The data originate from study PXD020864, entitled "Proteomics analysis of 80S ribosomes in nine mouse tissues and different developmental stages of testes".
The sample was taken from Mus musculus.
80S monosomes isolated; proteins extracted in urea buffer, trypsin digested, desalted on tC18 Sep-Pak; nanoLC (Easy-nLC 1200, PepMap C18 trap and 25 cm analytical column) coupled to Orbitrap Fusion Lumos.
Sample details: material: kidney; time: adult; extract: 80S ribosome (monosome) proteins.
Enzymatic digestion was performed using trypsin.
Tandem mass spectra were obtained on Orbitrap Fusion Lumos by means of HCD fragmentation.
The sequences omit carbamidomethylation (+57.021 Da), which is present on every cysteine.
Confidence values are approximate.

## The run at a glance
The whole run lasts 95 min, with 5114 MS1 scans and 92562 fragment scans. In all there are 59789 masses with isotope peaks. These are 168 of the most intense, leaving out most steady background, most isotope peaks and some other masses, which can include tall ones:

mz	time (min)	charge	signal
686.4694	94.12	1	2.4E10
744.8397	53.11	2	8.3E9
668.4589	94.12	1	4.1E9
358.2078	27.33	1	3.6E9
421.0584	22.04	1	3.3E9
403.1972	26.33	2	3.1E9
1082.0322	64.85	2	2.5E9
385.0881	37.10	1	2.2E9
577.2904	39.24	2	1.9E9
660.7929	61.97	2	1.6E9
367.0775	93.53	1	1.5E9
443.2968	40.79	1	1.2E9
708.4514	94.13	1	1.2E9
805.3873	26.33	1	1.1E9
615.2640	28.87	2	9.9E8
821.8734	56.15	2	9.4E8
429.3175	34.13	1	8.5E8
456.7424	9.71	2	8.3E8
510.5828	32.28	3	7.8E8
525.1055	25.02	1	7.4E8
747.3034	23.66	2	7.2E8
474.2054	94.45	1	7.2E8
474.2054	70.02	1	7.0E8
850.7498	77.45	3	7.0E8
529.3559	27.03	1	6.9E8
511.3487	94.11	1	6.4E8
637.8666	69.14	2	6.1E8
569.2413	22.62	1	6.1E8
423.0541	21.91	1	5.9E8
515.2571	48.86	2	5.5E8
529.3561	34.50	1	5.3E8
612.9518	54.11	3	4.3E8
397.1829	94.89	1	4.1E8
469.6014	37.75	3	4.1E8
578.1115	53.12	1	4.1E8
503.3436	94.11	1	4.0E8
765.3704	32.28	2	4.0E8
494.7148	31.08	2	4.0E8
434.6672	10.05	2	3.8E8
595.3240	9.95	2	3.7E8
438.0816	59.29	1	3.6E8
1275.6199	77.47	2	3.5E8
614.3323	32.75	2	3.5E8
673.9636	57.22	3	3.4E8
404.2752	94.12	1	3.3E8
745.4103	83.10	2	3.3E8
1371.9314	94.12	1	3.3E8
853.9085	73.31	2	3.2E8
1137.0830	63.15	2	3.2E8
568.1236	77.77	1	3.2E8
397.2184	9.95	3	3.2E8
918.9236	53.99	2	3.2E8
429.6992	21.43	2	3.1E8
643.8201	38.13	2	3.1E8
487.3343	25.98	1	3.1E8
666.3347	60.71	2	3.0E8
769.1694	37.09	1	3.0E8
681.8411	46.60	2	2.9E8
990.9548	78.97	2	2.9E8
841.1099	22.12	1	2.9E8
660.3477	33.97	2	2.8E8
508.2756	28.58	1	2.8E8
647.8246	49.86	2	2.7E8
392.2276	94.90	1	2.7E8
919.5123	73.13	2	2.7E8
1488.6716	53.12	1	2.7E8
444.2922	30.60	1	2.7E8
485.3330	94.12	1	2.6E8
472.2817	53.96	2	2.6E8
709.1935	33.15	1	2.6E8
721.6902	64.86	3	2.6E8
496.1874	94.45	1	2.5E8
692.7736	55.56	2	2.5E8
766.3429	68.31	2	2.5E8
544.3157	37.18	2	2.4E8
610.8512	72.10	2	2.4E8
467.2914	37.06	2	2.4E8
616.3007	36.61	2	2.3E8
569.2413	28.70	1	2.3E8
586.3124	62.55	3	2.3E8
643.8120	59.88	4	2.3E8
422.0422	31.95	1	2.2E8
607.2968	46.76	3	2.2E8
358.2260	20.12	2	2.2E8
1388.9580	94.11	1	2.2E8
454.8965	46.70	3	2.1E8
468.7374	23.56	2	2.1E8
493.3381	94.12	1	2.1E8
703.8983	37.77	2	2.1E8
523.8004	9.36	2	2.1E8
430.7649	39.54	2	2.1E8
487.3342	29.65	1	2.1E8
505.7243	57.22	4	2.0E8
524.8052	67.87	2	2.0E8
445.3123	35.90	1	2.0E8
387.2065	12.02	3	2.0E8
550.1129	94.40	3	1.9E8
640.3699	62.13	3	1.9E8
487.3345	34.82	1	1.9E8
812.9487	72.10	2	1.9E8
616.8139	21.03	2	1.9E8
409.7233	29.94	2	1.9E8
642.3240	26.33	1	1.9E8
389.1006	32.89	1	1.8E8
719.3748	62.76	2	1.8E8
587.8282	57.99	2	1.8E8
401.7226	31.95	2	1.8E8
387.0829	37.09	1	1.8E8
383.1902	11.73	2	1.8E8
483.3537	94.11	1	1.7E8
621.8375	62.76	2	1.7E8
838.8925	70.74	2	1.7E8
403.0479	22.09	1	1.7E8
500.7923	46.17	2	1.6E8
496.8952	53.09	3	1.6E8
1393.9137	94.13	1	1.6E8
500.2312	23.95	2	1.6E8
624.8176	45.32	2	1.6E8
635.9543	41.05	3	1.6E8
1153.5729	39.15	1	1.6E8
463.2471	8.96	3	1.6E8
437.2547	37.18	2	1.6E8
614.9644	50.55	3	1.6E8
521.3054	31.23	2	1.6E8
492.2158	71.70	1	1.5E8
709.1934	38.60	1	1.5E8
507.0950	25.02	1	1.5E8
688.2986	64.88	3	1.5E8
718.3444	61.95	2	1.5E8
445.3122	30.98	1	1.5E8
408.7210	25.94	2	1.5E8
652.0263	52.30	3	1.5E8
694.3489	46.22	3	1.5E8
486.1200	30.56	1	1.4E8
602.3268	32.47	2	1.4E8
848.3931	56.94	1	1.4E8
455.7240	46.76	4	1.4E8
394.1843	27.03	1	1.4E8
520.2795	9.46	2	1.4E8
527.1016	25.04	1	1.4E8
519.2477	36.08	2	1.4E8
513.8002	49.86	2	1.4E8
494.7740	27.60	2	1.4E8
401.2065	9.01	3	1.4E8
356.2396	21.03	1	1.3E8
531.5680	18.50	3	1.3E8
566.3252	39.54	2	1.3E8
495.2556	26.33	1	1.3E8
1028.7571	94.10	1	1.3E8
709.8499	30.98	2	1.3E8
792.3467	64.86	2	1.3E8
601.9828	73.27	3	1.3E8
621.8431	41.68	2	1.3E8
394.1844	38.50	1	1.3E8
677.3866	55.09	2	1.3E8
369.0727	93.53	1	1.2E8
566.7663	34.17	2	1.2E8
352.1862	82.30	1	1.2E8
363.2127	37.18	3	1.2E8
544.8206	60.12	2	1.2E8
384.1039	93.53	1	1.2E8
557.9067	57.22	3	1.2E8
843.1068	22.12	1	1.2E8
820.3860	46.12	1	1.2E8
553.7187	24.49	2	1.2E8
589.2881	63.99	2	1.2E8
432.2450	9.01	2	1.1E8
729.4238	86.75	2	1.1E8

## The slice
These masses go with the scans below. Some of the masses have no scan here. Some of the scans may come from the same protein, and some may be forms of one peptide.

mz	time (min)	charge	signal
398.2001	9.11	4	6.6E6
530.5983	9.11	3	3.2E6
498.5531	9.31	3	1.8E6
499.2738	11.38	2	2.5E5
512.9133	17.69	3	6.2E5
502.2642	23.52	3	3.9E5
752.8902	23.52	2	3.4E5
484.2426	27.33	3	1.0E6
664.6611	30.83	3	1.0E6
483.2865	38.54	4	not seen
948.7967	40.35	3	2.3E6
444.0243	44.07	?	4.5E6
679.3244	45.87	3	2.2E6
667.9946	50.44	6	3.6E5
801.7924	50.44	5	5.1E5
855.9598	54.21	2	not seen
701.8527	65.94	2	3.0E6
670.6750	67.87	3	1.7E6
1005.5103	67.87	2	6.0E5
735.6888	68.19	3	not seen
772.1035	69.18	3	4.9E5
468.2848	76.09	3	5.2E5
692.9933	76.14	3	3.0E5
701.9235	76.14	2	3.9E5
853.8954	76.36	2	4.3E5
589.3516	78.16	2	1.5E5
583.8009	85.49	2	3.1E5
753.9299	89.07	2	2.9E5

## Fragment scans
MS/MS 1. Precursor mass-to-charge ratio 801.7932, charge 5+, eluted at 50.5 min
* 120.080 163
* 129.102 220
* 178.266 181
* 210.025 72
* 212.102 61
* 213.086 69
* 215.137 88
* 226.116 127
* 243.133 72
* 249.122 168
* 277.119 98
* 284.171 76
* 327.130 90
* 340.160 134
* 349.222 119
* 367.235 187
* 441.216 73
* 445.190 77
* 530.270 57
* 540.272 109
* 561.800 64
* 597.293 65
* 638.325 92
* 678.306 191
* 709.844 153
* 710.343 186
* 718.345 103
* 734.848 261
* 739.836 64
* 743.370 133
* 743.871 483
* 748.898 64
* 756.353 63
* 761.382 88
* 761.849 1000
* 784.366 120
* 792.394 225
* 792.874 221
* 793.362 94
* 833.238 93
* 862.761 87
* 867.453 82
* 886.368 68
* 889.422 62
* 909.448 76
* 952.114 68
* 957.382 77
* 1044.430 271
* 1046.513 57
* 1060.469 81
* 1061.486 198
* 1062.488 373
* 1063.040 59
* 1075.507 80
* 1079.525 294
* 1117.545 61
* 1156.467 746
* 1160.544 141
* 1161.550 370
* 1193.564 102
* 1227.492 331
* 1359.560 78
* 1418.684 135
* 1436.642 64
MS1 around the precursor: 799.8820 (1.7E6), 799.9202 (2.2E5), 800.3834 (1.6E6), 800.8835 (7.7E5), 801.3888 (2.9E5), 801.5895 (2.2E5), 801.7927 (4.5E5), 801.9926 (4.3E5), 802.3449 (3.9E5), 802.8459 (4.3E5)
Fragment annotation: immonium F at 120.080; y(1)-H2O at 129.102; a(2) at 249.122; b(2) at 277.119; y(2) at 284.171; y(11)^3+ at 441.216; y(9)^2+ at 540.272; y(10)^2+ at 597.293; b(13)^2+ at 709.844; b(13)^2+ 13C at 710.343; y(7) at 867.453; y(9)-NH3 at 1062.488; y(9) at 1079.525; y(10) at 1193.564; b(13) at 1418.684
Sequences that fit:
  FEGQFSINKVPGNFHVSTHSATAQPQNPDMTHTIHK via the M+2 peak 50%
Protein: Endoplasmic reticulum-Golgi intermediate compartment protein 1 (Ergic1, Q9DC16), if the peptide is right

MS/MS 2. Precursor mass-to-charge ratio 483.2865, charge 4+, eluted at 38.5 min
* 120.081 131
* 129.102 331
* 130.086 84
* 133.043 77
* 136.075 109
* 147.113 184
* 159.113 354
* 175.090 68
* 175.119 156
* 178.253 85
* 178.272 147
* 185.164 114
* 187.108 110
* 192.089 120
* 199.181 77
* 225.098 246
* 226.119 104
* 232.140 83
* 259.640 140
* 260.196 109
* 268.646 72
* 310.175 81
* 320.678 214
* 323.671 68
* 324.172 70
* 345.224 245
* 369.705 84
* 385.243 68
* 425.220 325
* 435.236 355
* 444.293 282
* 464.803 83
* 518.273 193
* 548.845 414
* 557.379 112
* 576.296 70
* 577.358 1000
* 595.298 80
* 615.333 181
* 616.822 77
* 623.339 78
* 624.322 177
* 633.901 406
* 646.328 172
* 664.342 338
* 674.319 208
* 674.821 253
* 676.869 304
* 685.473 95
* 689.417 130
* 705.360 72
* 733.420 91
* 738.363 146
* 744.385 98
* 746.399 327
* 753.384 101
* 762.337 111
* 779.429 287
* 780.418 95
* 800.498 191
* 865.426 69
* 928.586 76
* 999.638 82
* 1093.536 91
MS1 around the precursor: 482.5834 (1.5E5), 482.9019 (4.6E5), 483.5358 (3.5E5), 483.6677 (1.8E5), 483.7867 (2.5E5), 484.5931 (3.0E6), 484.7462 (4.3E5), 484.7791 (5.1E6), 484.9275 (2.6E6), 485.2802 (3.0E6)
Fragment annotation: y(1) at 175.119; b(2) at 225.098; GPA internal at 226.119; y(2) at 232.140; b(5)-H2O^2+ at 259.640; b(5)^2+ at 268.646; b(6)-H2O^2+ at 323.671; y(3) at 345.224; y(11)^3+ at 385.243; b(4) at 435.236; y(4) at 444.293; y(8)^2+ at 464.803; b(5)-H2O at 518.273; y(10)^2+ at 548.845; y(5) at 557.379; y(11)^2+ at 577.358; b(12)^2+ at 623.339; y(12)^2+ at 633.901; b(6)-H2O at 646.328; b(6) at 664.342; y(6) at 685.473; y(13)-NH3^2+ at 689.417; y(7) at 800.498; y(8) at 928.586; y(9) at 999.638
Sequences that fit:
  HSPLTQLGPAKDKLVIGR 99%
Protein: Small ribosomal subunit protein bS1m (Mrps28, Q9CY16)

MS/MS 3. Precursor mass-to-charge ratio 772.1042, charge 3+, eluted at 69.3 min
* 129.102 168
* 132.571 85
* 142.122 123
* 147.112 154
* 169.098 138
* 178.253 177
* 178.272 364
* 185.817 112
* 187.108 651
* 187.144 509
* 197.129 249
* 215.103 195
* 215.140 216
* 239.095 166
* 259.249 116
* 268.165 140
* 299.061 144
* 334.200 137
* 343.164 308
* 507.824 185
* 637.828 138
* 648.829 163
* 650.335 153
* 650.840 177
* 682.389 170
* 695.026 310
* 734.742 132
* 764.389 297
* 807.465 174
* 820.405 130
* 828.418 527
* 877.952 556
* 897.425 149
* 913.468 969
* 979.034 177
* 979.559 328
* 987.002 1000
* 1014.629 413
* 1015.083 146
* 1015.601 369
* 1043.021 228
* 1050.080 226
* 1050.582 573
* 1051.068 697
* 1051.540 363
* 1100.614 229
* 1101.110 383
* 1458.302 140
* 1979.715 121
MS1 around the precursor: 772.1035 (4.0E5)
Fragment annotation: y(1)-H2O at 129.102; y(1) at 147.112; y(3)^2+ at 187.144; b(2)-H2O at 197.129; b(2) at 215.140; b(3)-H2O at 268.165; y(9)^2+ at 507.824; b(12)^2+ at 650.335; b(12)^2+ 13C at 650.840; b(8)-H2O at 820.405; y(17)^2+ at 979.034; y(9) at 1014.629; y(19)^2+ at 1050.080; y(19)^2+ 13C at 1050.582; y(20)^2+ at 1100.614; y(20)^2+ 13C at 1101.110
Sequences that fit:
  ITAASQEHGLKYPAFIVNLIK via the M+1 peak 90%
Protein: Large ribosomal subunit protein bL20m (Mrpl20, Q9CQL4)

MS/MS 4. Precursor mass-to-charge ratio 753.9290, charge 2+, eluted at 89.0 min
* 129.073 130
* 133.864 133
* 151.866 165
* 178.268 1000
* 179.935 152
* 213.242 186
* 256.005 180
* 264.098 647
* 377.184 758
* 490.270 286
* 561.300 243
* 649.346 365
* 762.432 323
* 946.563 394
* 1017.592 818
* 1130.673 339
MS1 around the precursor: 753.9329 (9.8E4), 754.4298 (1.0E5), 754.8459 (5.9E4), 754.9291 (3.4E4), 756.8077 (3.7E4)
Fragment annotation: b(2) at 264.098; b(3) at 377.184; b(4) at 490.270; b(5) at 561.300; y(6) at 649.346; y(7) at 762.432; y(9) at 946.563; y(10) at 1017.592; y(11) at 1130.673
Sequences that fit:
  (carb)-YGLLAAILGDKTTK 40%
Protein: NADH dehydrogenase [ubiquinone] 1 alpha subcomplex subunit 10, mitochondrial (Ndufa10, Q99LC3), if the peptide is right

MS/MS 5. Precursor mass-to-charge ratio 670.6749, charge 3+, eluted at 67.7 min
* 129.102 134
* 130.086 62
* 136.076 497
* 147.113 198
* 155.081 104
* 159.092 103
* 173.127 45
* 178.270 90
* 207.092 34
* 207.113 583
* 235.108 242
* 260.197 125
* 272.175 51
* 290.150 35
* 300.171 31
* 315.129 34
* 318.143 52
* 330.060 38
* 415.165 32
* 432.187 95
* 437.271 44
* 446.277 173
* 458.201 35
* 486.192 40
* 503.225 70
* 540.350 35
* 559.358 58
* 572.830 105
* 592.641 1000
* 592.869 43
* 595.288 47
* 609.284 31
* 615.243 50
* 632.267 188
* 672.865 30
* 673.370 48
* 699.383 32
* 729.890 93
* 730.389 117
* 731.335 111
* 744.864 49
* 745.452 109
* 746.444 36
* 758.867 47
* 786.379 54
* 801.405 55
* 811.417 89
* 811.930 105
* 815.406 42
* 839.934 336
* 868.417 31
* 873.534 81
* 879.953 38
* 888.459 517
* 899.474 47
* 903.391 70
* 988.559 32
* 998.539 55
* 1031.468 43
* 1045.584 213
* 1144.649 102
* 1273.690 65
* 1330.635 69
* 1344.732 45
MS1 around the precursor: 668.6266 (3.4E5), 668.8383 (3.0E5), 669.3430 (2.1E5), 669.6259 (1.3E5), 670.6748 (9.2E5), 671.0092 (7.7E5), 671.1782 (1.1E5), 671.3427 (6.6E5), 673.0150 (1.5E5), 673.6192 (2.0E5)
Fragment annotation: y(1)-H2O at 129.102; y(1)-NH3 at 130.086; immonium Y at 136.076; y(1) at 147.113; PG internal at 155.081; immonium W at 159.092; a(2) at 207.113; b(2) at 235.108; y(2) at 260.197; WI-CO internal at 272.175; WI internal at 300.171; NAE internal at 315.129; PGY internal at 318.143; PGYN internal at 432.187; y(6)^2+ at 437.271; y(3) at 446.277; PGYNA internal at 503.225; y(4) at 559.358; y(9)^2+ at 572.830; y(15)^3+ at 592.641; PGYNAE internal at 632.267; y(11)^2+ at 672.865; y(11)^2+ 13C at 673.370; y(12)^2+ at 729.890; y(12)^2+ 13C at 730.389; y(13)^2+ at 811.417; y(14)^2+ at 839.934; y(6) at 873.534; y(15)-NH3^2+ at 879.953; y(15)^2+ at 888.459; y(7) at 988.559; y(8) at 1045.584; y(9) at 1144.649; y(10) at 1273.690; y(11) at 1344.732
Sequences that fit:
  YAPGYNAEVGDKWIWLK 99%
Protein: NADH dehydrogenase [ubiquinone] 1 alpha subcomplex subunit 10, mitochondrial (Ndufa10, Q99LC3)

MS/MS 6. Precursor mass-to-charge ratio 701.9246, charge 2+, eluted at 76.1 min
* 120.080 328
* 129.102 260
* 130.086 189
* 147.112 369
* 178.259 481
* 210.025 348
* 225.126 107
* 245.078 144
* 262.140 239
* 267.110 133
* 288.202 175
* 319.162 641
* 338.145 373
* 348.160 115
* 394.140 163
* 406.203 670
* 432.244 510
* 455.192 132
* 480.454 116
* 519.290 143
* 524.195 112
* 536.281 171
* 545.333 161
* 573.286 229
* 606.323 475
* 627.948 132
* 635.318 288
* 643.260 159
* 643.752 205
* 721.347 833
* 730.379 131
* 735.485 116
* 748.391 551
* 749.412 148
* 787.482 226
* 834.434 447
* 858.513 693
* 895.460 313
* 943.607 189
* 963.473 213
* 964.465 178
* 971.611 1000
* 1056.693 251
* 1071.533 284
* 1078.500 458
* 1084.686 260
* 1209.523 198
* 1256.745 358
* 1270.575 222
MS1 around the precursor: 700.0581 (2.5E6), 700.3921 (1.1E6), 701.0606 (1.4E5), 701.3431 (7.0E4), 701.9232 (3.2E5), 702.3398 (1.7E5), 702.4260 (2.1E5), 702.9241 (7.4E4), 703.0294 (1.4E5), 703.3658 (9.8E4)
Fragment annotation: y(1)-H2O at 129.102; y(1)-NH3 at 130.086; y(1) at 147.112; y(2) at 262.140; y(3) at 319.162; y(4) at 432.244; y(5) at 545.333; b(7) at 787.482; b(8) at 858.513; a(9) at 943.607; b(9) at 971.611; a(10) at 1056.693; b(10) at 1084.686; b(12) at 1256.745
Sequences that fit:
  LRYGLLAAILGDK 99%
Protein: NADH dehydrogenase [ubiquinone] 1 alpha subcomplex subunit 10, mitochondrial (Ndufa10, Q99LC3)
Likely also present: EHAPSIIFMDEIDSIGSSR (3+, m/z 702.00): b(2) at 267.110; b(3) at 338.145; y(4) at 406.203; y(5) at 519.290; y(6) at 606.323; b(6) at 635.318; y(7) at 721.347; y(8) at 834.434; y(9) at 963.473; y(10) at 1078.500; b(11) at 1270.575

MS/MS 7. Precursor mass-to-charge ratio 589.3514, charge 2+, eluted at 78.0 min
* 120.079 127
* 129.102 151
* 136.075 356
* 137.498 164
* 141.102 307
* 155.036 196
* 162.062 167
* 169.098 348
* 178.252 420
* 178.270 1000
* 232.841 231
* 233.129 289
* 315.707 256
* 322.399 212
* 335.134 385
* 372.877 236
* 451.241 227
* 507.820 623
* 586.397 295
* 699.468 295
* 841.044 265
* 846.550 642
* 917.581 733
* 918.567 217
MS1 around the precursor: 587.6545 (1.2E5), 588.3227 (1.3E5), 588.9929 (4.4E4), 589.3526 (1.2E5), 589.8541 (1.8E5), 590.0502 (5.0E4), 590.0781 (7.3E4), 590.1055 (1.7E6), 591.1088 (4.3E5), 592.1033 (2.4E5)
Fragment annotation: immonium F at 120.079; y(1)-H2O at 129.102; immonium Y at 136.075; PA-CO internal at 141.102; PA internal at 169.098; a(2) at 233.129; y(9)^2+ at 507.820; y(5) at 586.397; y(6) at 699.468; y(7) at 846.550; y(8) at 917.581
Sequences that fit:
  YPAFIVNLIK 99%
Protein: Large ribosomal subunit protein bL20m (Mrpl20, Q9CQL4)

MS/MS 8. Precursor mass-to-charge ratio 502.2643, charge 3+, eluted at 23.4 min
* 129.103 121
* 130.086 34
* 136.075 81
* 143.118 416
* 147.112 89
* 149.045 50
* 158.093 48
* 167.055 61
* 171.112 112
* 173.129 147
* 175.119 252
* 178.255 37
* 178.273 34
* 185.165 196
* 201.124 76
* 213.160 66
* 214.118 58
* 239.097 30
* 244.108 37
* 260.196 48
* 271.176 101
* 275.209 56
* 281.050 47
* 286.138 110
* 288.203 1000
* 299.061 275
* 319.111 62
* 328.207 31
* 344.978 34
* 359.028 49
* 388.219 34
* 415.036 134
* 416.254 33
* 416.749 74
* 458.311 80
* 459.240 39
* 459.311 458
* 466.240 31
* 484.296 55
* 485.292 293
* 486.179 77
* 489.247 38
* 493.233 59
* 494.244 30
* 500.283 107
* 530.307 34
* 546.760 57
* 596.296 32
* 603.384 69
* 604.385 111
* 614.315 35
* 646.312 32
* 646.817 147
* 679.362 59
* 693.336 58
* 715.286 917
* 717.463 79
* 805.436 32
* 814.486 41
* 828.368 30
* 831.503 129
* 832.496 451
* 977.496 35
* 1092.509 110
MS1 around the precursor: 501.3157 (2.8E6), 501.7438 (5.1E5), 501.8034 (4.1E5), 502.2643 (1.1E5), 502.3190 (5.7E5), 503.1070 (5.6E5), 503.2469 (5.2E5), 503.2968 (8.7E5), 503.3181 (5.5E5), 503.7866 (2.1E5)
Fragment annotation: y(1)-H2O at 129.103; y(1)-NH3 at 130.086; y(1) at 147.112; a(2) at 185.165; b(2) at 213.160; y(9)^2+ at 489.247; y(10)^2+ at 546.760; y(11)^2+ at 596.296; b(12)-NH3^2+ at 614.315; y(12)^2+ at 646.817; y(6) at 693.336; y(9) at 977.496; y(10) at 1092.509
Sequences that fit:
  VITVDGNICSGKNK 90%
Protein: NADH dehydrogenase [ubiquinone] 1 alpha subcomplex subunit 10, mitochondrial (Ndufa10, Q99LC3)

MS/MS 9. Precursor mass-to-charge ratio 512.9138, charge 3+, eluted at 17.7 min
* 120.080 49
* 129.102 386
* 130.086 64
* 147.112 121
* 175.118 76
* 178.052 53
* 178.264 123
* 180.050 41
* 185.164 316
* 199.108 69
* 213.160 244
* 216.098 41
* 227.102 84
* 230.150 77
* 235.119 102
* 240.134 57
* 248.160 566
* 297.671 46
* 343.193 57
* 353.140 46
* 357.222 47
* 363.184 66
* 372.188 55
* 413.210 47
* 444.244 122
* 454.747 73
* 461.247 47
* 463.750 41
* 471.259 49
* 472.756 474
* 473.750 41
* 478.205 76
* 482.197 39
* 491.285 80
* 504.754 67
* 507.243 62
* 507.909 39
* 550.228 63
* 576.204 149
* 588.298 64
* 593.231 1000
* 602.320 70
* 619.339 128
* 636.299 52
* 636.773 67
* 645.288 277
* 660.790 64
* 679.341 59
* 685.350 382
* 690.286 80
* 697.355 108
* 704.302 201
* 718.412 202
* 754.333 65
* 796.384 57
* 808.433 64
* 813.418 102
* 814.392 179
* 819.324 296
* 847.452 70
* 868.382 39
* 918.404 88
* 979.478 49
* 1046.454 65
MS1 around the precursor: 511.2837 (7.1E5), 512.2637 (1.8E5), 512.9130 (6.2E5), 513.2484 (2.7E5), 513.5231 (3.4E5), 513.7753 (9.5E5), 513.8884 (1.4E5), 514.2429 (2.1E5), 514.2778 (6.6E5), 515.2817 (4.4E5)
Fragment annotation: y(1)-H2O at 129.102; y(1)-NH3 at 130.086; y(1) at 147.112; PE-CO internal at 199.108; PE internal at 227.102; y(2)-H2O at 230.150; y(2) at 248.160; b(2) at 363.184; QKD internal at 372.188; y(8)-H2O^2+ at 463.750; VQKD internal at 471.259; y(8)^2+ at 472.756; b(3) at 478.205; y(4) at 491.285; prec-NH3^3+ at 507.243; b(4)-NH3 at 576.204; b(4) at 593.231; y(5)-NH3 at 602.320; y(5) at 619.339; b(10)-NH3^2+ at 636.773; b(10)^2+ at 645.288; b(5) at 690.286; PEVQKD internal at 697.355; y(6) at 718.412; b(6) at 819.324; y(7) at 847.452; b(7) at 918.404; b(8) at 1046.454
Sequences that fit:
  (carb)-RYDDPEVQKDTK 80%
Protein: Stress-70 protein, mitochondrial (Hspa9, P38647), if the peptide is right

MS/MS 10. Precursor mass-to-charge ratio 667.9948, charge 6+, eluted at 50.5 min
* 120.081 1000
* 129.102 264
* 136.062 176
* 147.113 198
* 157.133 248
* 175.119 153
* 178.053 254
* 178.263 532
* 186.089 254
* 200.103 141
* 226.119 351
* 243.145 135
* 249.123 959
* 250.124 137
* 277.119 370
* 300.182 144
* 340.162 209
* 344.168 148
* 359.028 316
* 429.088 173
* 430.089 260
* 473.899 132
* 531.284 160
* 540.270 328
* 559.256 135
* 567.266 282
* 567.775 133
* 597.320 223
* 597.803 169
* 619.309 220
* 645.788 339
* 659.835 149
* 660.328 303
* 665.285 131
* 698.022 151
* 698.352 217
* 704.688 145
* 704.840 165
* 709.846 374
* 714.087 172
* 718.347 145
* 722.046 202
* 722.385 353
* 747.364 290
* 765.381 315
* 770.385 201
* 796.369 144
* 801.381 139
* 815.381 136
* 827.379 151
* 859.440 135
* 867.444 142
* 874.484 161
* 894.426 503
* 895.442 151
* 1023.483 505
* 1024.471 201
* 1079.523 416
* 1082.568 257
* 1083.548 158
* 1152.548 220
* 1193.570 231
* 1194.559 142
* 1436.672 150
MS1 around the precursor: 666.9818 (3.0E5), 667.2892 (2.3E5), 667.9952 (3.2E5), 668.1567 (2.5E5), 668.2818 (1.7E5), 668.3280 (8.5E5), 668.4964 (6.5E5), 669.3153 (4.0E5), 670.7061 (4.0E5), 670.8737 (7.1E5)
Fragment annotation: immonium F at 120.081; y(1)-H2O at 129.102; y(1) at 147.113; a(2) at 249.123; b(2) at 277.119; PQN internal at 340.162; y(9)^2+ at 540.270; b(13)^2+ at 709.846; y(7) at 867.444; y(16)^2+ at 895.442; y(9) at 1079.523; y(10) at 1193.570
Sequences that fit:
  FEGQFSINKVPGNFHVSTHSATAQPQNPDMTHTIHK 60%
Protein: Endoplasmic reticulum-Golgi intermediate compartment protein 1 (Ergic1, Q9DC16), if the peptide is right

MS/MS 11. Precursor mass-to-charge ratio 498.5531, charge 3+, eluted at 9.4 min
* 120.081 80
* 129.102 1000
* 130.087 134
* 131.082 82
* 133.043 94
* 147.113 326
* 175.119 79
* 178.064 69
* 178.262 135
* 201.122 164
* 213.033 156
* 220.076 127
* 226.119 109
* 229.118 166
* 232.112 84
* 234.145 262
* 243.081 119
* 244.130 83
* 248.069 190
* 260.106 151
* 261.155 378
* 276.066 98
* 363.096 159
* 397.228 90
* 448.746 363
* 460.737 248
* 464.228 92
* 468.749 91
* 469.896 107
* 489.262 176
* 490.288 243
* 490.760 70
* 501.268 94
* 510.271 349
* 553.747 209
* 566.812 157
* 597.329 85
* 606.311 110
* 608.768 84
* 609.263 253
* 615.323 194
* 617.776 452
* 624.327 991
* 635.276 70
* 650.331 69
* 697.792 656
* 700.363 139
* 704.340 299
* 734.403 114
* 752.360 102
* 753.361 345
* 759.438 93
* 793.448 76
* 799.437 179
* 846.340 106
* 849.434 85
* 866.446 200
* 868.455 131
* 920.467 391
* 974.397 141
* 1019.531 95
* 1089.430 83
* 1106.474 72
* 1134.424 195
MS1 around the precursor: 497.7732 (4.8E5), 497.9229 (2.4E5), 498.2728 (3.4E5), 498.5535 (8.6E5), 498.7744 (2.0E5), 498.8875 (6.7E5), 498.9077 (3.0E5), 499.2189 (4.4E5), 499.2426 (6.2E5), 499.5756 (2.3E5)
Fragment annotation: y(1)-H2O at 129.102; y(1)-NH3 at 130.087; y(2)^2+ at 131.082; immonium C(cam) at 133.043; y(1) at 147.113; a(2) at 232.112; y(2)-NH3 at 244.130; b(2) at 260.106; y(2) at 261.155; y(10)^2+ at 553.747; y(11)-H2O^2+ at 608.768; y(11)-NH3^2+ at 609.263; y(11)^2+ at 617.776; y(6) at 635.276; y(12)^2+ at 697.792
Sequences that fit:
  VCQGEREMAGDNK 99%
Protein: Stress-70 protein, mitochondrial (Hspa9, P38647)

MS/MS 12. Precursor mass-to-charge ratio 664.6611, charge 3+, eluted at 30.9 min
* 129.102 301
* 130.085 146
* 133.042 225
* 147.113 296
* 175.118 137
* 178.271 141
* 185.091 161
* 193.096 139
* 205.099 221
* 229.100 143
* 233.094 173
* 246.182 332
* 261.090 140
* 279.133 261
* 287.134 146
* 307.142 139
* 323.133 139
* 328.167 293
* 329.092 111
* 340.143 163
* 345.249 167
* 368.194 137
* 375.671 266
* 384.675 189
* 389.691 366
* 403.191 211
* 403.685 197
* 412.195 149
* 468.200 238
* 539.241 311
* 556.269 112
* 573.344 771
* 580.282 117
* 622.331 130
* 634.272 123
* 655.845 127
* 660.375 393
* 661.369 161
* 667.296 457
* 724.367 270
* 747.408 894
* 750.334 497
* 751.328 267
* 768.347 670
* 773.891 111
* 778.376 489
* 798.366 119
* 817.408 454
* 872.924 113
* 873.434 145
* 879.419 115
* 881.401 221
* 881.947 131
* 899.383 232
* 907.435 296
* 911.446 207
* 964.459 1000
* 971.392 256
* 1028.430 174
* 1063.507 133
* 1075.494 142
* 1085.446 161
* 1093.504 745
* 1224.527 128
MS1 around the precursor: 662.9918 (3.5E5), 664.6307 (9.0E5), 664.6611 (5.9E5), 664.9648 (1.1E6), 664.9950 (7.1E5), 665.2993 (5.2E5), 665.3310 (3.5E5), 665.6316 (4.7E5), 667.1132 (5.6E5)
Fragment annotation: y(1)-H2O at 129.102; y(1)-NH3 at 130.085; immonium C(cam) at 133.042; y(1) at 147.113; y(2) at 307.142; y(7)^2+ at 389.691; y(5) at 580.282; y(13)^2+ at 724.367; y(14)^2+ at 773.891; y(7) at 778.376; b(7)-H2O at 798.366; y(15)^2+ at 817.408; y(16)-NH3^2+ at 872.924; y(8) at 879.419; b(8)-H2O at 911.446; y(10) at 1063.507
Sequences that fit:
  ETQSVDRLPSTPTTTACK 99%
Protein: La-related protein 4B (Larp4b, Q6A0A2)
Likely also present: AMHQAQTMEGCSSPMVVK (3+, m/z 664.63): y(2) at 246.182; b(3) at 340.143; y(3) at 345.249; b(4) at 468.200; b(5) at 539.241; y(5) at 573.344; y(6) at 660.375; b(6) at 667.296; y(7) at 747.408; b(7) at 768.347; b(8) at 899.383; y(8) at 907.435; y(9) at 964.459; b(9) at 1028.430; b(10) at 1085.446; y(10) at 1093.504

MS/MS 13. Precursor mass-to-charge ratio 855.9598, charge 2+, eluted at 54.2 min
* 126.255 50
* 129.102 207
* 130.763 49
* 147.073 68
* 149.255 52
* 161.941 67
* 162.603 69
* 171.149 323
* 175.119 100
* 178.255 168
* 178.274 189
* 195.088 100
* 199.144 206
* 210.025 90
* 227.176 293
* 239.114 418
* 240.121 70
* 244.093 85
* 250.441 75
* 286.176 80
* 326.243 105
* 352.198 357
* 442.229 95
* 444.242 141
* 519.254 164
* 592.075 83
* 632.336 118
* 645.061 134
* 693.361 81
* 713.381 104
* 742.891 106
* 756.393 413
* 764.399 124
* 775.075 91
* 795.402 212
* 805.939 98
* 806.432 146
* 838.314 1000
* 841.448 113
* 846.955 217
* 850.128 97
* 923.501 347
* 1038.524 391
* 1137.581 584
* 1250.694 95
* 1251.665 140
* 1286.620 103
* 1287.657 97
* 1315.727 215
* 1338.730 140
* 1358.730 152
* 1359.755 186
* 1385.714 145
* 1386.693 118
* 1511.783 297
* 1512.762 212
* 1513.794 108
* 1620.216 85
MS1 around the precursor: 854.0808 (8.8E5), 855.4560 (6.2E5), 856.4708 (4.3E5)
Fragment annotation: none made
Sequences that fit: no reliable match

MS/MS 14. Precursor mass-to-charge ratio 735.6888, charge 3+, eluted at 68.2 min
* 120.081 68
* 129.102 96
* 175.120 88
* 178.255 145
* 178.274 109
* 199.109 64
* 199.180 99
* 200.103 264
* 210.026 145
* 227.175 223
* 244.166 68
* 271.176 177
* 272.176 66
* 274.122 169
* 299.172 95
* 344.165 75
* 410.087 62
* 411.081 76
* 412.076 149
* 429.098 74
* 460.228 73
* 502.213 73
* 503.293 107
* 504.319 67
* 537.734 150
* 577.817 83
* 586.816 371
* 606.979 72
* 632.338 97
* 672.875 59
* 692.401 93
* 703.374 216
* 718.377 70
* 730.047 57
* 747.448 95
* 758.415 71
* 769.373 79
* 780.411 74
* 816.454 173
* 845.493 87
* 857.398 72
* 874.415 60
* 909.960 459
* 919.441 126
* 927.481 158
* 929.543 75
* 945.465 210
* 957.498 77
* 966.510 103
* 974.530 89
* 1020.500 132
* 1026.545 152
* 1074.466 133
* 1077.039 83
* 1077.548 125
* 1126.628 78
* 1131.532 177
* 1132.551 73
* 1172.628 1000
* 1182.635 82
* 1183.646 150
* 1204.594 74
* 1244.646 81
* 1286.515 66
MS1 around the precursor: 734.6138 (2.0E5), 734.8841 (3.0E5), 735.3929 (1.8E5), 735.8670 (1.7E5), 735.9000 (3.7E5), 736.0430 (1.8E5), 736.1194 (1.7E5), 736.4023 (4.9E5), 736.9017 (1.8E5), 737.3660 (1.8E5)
Fragment annotation: y(1)-H2O at 129.102; b(9)^2+ at 502.213; y(4) at 503.293; b(10)^2+ at 537.734; y(5) at 632.338; y(6) at 703.374; y(7) at 816.454; y(8) at 929.543; b(10) at 1074.466
Sequences that fit:
  (ac)-MDNSGKQAEAMALLAEAERK 90%
Protein: Alpha-soluble NSF attachment protein (Napa, Q9DB05)

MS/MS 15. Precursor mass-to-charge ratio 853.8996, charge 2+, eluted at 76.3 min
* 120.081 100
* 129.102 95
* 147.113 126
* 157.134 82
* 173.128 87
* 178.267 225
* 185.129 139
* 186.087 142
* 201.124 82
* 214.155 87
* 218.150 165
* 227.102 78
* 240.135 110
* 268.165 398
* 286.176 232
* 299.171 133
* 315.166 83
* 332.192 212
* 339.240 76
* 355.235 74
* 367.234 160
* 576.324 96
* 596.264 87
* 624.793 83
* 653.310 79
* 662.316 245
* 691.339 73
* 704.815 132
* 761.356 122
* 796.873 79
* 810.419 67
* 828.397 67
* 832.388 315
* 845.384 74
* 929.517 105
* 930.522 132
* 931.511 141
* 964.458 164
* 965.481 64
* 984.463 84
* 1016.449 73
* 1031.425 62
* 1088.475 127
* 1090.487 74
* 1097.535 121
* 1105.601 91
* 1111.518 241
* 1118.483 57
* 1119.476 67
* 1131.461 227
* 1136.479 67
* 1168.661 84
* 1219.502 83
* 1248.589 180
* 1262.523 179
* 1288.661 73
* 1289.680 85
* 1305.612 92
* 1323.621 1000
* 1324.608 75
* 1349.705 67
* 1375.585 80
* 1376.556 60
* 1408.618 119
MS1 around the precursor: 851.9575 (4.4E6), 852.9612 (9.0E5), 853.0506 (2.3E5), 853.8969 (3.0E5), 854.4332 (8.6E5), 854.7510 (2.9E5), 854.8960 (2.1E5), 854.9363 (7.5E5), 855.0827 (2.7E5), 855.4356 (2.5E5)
Fragment annotation: immonium F at 120.081; y(1)-H2O at 129.102; y(1) at 147.113; b(2) at 186.087; y(2)-NH3 at 201.124; y(2) at 218.150; b(3) at 299.171; y(3)-NH3 at 315.166; y(3) at 332.192; y(5) at 576.324; b(5) at 596.264; y(10)^2+ at 624.793; y(6) at 691.339; y(11)^2+ at 704.815; y(12)^2+ at 761.356; y(13)^2+ at 796.873; prec-NH3^2+ at 845.384; y(8) at 964.458; b(8) at 1016.449; y(9) at 1111.518; b(9) at 1131.461; y(10) at 1248.589; b(10) at 1262.523; b(11) at 1375.585; y(11) at 1408.618
Sequences that fit:
  (carb)-AALCHFCIDMLNAK 85%
Protein: Alpha-soluble NSF attachment protein (Napa, Q9DB05)

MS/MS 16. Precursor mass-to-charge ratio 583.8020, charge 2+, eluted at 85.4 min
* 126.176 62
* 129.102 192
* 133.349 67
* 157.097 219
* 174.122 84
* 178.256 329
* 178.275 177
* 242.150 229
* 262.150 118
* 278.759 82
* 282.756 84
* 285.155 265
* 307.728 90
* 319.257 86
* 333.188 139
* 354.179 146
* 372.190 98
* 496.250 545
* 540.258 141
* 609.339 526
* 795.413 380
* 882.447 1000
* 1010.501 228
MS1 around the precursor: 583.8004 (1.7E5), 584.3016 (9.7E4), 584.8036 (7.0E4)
Fragment annotation: a(1) at 129.102; b(1) at 157.097; y(2) at 262.150; b(2) at 285.155; y(3) at 333.188; b(3)-H2O at 354.179; b(3) at 372.190; y(4) at 496.250; b(4)-H2O at 540.258; y(5) at 609.339; y(6) at 795.413; y(7) at 882.447; y(8) at 1010.501
Sequences that fit:
  (carb)-LQSWLYASR 90%
Protein: NADH dehydrogenase [ubiquinone] 1 alpha subcomplex subunit 10, mitochondrial (Ndufa10, Q99LC3)

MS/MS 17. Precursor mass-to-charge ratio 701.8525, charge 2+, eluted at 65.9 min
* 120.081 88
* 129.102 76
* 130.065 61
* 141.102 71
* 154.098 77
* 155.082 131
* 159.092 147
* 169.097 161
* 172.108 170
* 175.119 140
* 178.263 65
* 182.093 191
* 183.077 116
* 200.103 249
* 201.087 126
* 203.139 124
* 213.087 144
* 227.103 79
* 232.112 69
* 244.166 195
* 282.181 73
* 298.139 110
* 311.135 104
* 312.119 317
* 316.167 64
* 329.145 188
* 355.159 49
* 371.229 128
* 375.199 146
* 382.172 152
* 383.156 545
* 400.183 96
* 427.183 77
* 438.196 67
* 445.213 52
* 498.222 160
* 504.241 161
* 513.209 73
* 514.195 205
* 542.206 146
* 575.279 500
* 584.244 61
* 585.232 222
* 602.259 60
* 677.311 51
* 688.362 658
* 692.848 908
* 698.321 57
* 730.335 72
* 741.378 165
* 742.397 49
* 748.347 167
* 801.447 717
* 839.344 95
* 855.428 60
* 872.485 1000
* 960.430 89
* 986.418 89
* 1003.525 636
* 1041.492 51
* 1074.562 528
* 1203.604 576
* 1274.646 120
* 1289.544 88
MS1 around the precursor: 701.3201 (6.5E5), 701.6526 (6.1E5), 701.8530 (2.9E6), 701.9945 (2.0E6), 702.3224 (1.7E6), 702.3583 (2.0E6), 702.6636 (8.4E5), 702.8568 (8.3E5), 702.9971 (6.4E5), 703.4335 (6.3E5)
Fragment annotation: a(2) at 172.108; y(1) at 175.119; b(2)-H2O at 182.093; b(2)-NH3 at 183.077; b(2) at 200.103; AE internal at 201.087; b(3)-H2O at 311.135; b(3)-NH3 at 312.119; MAL internal at 316.167; b(3) at 329.145; y(3) at 375.199; b(4)-H2O at 382.172; b(4)-NH3 at 383.156; b(4) at 400.183; y(4) at 504.241; b(5)-H2O at 513.209; b(5)-NH3 at 514.195; y(5) at 575.279; b(6)-H2O at 584.244; b(6)-NH3 at 585.232; b(6) at 602.259; y(6) at 688.362; prec-H2O^2+ at 692.848; b(7)-NH3 at 698.321; y(7) at 801.447; y(8) at 872.485; y(9) at 1003.525; y(10) at 1074.562; y(11) at 1203.604; y(12) at 1274.646
Sequences that fit:
  QAEAMALLAEAER 99%
Protein: Alpha-soluble NSF attachment protein (Napa, Q9DB05)

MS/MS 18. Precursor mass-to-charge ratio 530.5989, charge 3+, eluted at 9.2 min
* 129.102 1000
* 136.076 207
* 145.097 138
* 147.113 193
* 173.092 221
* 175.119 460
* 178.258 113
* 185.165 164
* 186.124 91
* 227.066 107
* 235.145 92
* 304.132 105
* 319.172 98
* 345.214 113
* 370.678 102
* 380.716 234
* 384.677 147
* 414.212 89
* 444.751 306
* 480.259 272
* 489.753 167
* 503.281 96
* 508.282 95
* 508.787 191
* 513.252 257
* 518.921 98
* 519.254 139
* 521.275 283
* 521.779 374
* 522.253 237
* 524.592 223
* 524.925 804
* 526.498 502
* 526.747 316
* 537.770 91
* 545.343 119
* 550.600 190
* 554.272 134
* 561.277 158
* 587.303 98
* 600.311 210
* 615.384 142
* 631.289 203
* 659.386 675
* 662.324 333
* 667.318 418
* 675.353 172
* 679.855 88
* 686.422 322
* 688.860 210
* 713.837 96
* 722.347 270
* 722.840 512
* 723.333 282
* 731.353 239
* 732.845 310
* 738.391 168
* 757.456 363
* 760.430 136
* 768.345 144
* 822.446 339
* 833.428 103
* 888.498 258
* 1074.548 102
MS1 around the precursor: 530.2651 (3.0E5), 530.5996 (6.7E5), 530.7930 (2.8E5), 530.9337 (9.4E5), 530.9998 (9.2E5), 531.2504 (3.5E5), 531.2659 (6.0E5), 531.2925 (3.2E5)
Fragment annotation: immonium Y at 136.076; y(1) at 175.119; b(6)^2+ at 384.677; y(7)^2+ at 480.259; prec-H2O^3+ at 524.592; prec-NH3^3+ at 524.925; y(8)^2+ at 537.770; y(4) at 545.343; y(9)^2+ at 587.303; b(5) at 631.289; y(5) at 659.386; y(10)^2+ at 667.318; y(11)-H2O^2+ at 722.347; y(11)-NH3^2+ at 722.840; y(11)^2+ at 731.353; b(6) at 768.345; y(6) at 822.446; y(8) at 1074.548
Sequences that fit:
  KQCVDHYNEIKR 99%
Protein: NADH dehydrogenase [ubiquinone] 1 alpha subcomplex subunit 10, mitochondrial (Ndufa10, Q99LC3)

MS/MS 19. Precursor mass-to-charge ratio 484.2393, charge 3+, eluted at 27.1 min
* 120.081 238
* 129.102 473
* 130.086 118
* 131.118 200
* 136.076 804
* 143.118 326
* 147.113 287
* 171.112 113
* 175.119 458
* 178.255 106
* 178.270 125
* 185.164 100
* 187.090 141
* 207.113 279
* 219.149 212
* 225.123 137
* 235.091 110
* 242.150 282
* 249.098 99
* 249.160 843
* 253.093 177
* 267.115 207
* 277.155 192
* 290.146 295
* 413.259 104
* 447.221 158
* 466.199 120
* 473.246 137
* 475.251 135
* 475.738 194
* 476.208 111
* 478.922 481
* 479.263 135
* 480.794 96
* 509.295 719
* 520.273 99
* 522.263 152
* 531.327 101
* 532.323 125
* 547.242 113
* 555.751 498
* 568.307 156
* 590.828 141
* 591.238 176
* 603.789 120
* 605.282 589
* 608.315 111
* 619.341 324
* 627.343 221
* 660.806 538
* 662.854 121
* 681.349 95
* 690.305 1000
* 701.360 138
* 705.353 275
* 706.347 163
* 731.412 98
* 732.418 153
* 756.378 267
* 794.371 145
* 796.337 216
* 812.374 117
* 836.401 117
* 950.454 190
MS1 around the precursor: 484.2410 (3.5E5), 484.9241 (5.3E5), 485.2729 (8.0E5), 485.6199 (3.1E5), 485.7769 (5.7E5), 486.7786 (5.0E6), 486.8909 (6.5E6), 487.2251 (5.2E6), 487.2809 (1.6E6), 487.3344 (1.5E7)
Fragment annotation: y(1) at 175.119; b(2)-NH3 at 225.123; b(2) at 242.150; y(7)^2+ at 447.221; y(8)^2+ at 475.738; y(9)-NH3^2+ at 547.242; y(9)^2+ at 555.751; y(10)^2+ at 605.282; y(5) at 627.343; y(11)-NH3^2+ at 660.806; y(6) at 756.378; y(8) at 950.454
Sequences that fit:
  LQVCGHEMLAHR 99%
Protein: Influenza virus NS1A-binding protein homolog (Ivns1abp, Q920Q8)

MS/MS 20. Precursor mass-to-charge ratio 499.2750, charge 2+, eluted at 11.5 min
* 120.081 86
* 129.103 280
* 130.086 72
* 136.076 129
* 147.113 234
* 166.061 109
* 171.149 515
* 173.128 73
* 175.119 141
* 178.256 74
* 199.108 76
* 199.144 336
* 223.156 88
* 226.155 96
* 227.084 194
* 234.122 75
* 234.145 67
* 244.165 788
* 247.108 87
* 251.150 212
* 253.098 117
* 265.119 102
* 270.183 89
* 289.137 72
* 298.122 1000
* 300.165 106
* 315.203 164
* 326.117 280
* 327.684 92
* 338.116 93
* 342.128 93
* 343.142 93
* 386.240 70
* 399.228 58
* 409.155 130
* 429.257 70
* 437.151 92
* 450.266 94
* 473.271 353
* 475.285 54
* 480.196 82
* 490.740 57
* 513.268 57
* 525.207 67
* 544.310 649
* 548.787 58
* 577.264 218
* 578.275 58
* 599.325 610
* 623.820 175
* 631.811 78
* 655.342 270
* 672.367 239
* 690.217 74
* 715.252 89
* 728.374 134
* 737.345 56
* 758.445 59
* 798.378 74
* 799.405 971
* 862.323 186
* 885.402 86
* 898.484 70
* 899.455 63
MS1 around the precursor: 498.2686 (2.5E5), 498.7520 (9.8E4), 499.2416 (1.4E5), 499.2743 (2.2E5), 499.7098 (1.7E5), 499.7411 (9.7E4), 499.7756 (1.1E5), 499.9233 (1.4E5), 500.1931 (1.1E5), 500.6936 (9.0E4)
Fragment annotation: a(2) at 171.149; y(1) at 175.119; b(2) at 199.144; b(3) at 270.183; y(5)^2+ at 300.165; b(4) at 399.228; y(5) at 599.325; y(6) at 728.374; y(7) at 799.405; y(8) at 898.484
Sequences that fit:
  VVAEPQAQR 99%
Protein: La-related protein 4B (Larp4b, Q6A0A2)

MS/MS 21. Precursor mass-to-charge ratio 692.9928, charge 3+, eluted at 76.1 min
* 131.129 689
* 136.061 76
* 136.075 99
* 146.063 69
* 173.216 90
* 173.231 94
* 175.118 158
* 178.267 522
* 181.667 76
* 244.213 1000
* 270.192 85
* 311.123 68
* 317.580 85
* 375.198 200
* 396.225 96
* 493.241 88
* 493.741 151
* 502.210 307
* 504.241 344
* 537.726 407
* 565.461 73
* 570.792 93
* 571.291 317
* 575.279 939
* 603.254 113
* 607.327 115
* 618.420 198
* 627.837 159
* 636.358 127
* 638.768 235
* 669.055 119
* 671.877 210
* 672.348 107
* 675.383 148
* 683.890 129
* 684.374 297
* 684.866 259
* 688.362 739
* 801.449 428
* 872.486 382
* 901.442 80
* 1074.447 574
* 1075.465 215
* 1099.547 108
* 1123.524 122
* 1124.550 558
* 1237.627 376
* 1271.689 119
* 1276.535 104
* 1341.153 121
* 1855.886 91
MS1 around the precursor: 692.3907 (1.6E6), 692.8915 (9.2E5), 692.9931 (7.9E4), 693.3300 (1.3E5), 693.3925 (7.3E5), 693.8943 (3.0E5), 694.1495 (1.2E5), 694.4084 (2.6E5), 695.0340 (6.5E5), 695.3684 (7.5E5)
Compared with scan 14, the neutral mass is about 128.09 Da lighter. The peaks in common include that scan's b(9)^2+, b(10) and b(10)^2+. Shifted by that mass: scan 14's y(4) to 375.198 (y(3) here), y(5) to 504.241 (y(4) here), y(6) to 575.279 (y(5) here), y(7) to 688.362 (y(6) here), y(8) to 801.449 (y(7) here).
Fragment annotation: a(1) at 146.063; y(1) at 175.118; y(3) at 375.198; b(9)^2+ at 502.210; y(4) at 504.241; b(10)^2+ at 537.726; y(5) at 575.279; b(11)^2+ at 603.254; b(12)^2+ at 638.768; y(6) at 688.362; y(7) at 801.449; y(8) at 872.486; b(10) at 1074.447; b(12) at 1276.535
Sequences that fit:
  (ac)-MDNSGKQAEAMALLAEAER 99%
Protein: Alpha-soluble NSF attachment protein (Napa, Q9DB05)

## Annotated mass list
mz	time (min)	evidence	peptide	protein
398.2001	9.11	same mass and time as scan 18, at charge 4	KQCVDHYNEIKR	Ndufa10
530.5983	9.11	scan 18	KQCVDHYNEIKR	Ndufa10
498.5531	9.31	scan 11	VCQGEREMAGDNK	Hspa9
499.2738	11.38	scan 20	VVAEPQAQR	Larp4b
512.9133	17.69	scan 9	(carb)-RYDDPEVQKDTK (uncertain)	Hspa9, if the peptide is right
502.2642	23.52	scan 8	VITVDGNICSGKNK	Ndufa10
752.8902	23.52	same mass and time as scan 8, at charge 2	VITVDGNICSGKNK	Ndufa10
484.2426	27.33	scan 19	LQVCGHEMLAHR	Ivns1abp
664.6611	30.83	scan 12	ETQSVDRLPSTPTTTACK	Larp4b
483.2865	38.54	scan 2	HSPLTQLGPAKDKLVIGR	Mrps28
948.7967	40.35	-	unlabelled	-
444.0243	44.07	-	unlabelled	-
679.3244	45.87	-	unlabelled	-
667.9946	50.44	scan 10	FEGQFSINKVPGNFHVSTHSATAQPQNPDMTHTIHK (uncertain)	Ergic1, if the peptide is right
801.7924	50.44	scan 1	FEGQFSINKVPGNFHVSTHSATAQPQNPDMTHTIHK via the M+2 peak (uncertain)	Ergic1, if the peptide is right
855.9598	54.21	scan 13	unlabelled	-
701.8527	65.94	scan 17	QAEAMALLAEAER	Napa
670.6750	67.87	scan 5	YAPGYNAEVGDKWIWLK	Ndufa10
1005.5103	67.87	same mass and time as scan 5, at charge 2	YAPGYNAEVGDKWIWLK	Ndufa10
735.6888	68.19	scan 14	(ac)-MDNSGKQAEAMALLAEAERK	Napa
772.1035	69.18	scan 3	ITAASQEHGLKYPAFIVNLIK via the M+1 peak	Mrpl20
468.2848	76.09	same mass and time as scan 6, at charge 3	LRYGLLAAILGDK	Ndufa10
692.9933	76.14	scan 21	(ac)-MDNSGKQAEAMALLAEAER	Napa
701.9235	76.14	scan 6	LRYGLLAAILGDK	Ndufa10
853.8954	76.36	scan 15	(carb)-AALCHFCIDMLNAK	Napa
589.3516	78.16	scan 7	YPAFIVNLIK	Mrpl20
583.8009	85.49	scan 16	(carb)-LQSWLYASR	Ndufa10
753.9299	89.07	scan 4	(carb)-YGLLAAILGDKTTK (only a guess)	Ndufa10, if the peptide is right

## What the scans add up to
- Scans 3 and 7: 2 peptides of Large ribosomal subunit protein bL20m (Mrpl20, Q9CQL4). These scans cover residues 72-92 of its 149 residues.
- Scans 5, 6, 8, 16 and 18: 5 peptides of NADH dehydrogenase [ubiquinone] 1 alpha subcomplex subunit 10, mitochondrial (Ndufa10, Q99LC3). These scans cover residues 36-48, 59-72, 131-139, 181-192 and 339-355 of its 355 residues. Scan 4 may belong here too.
- Scans 12 and 20: 2 peptides of La-related protein 4B (Larp4b, Q6A0A2). These scans cover residues 9-17 and 619-636 of its 741 residues.
- Scans 14, 15, 17 and 21: 4 peptides of Alpha-soluble NSF attachment protein (Napa, Q9DB05). These scans cover residues 1-20 and 209-222 of its 295 residues.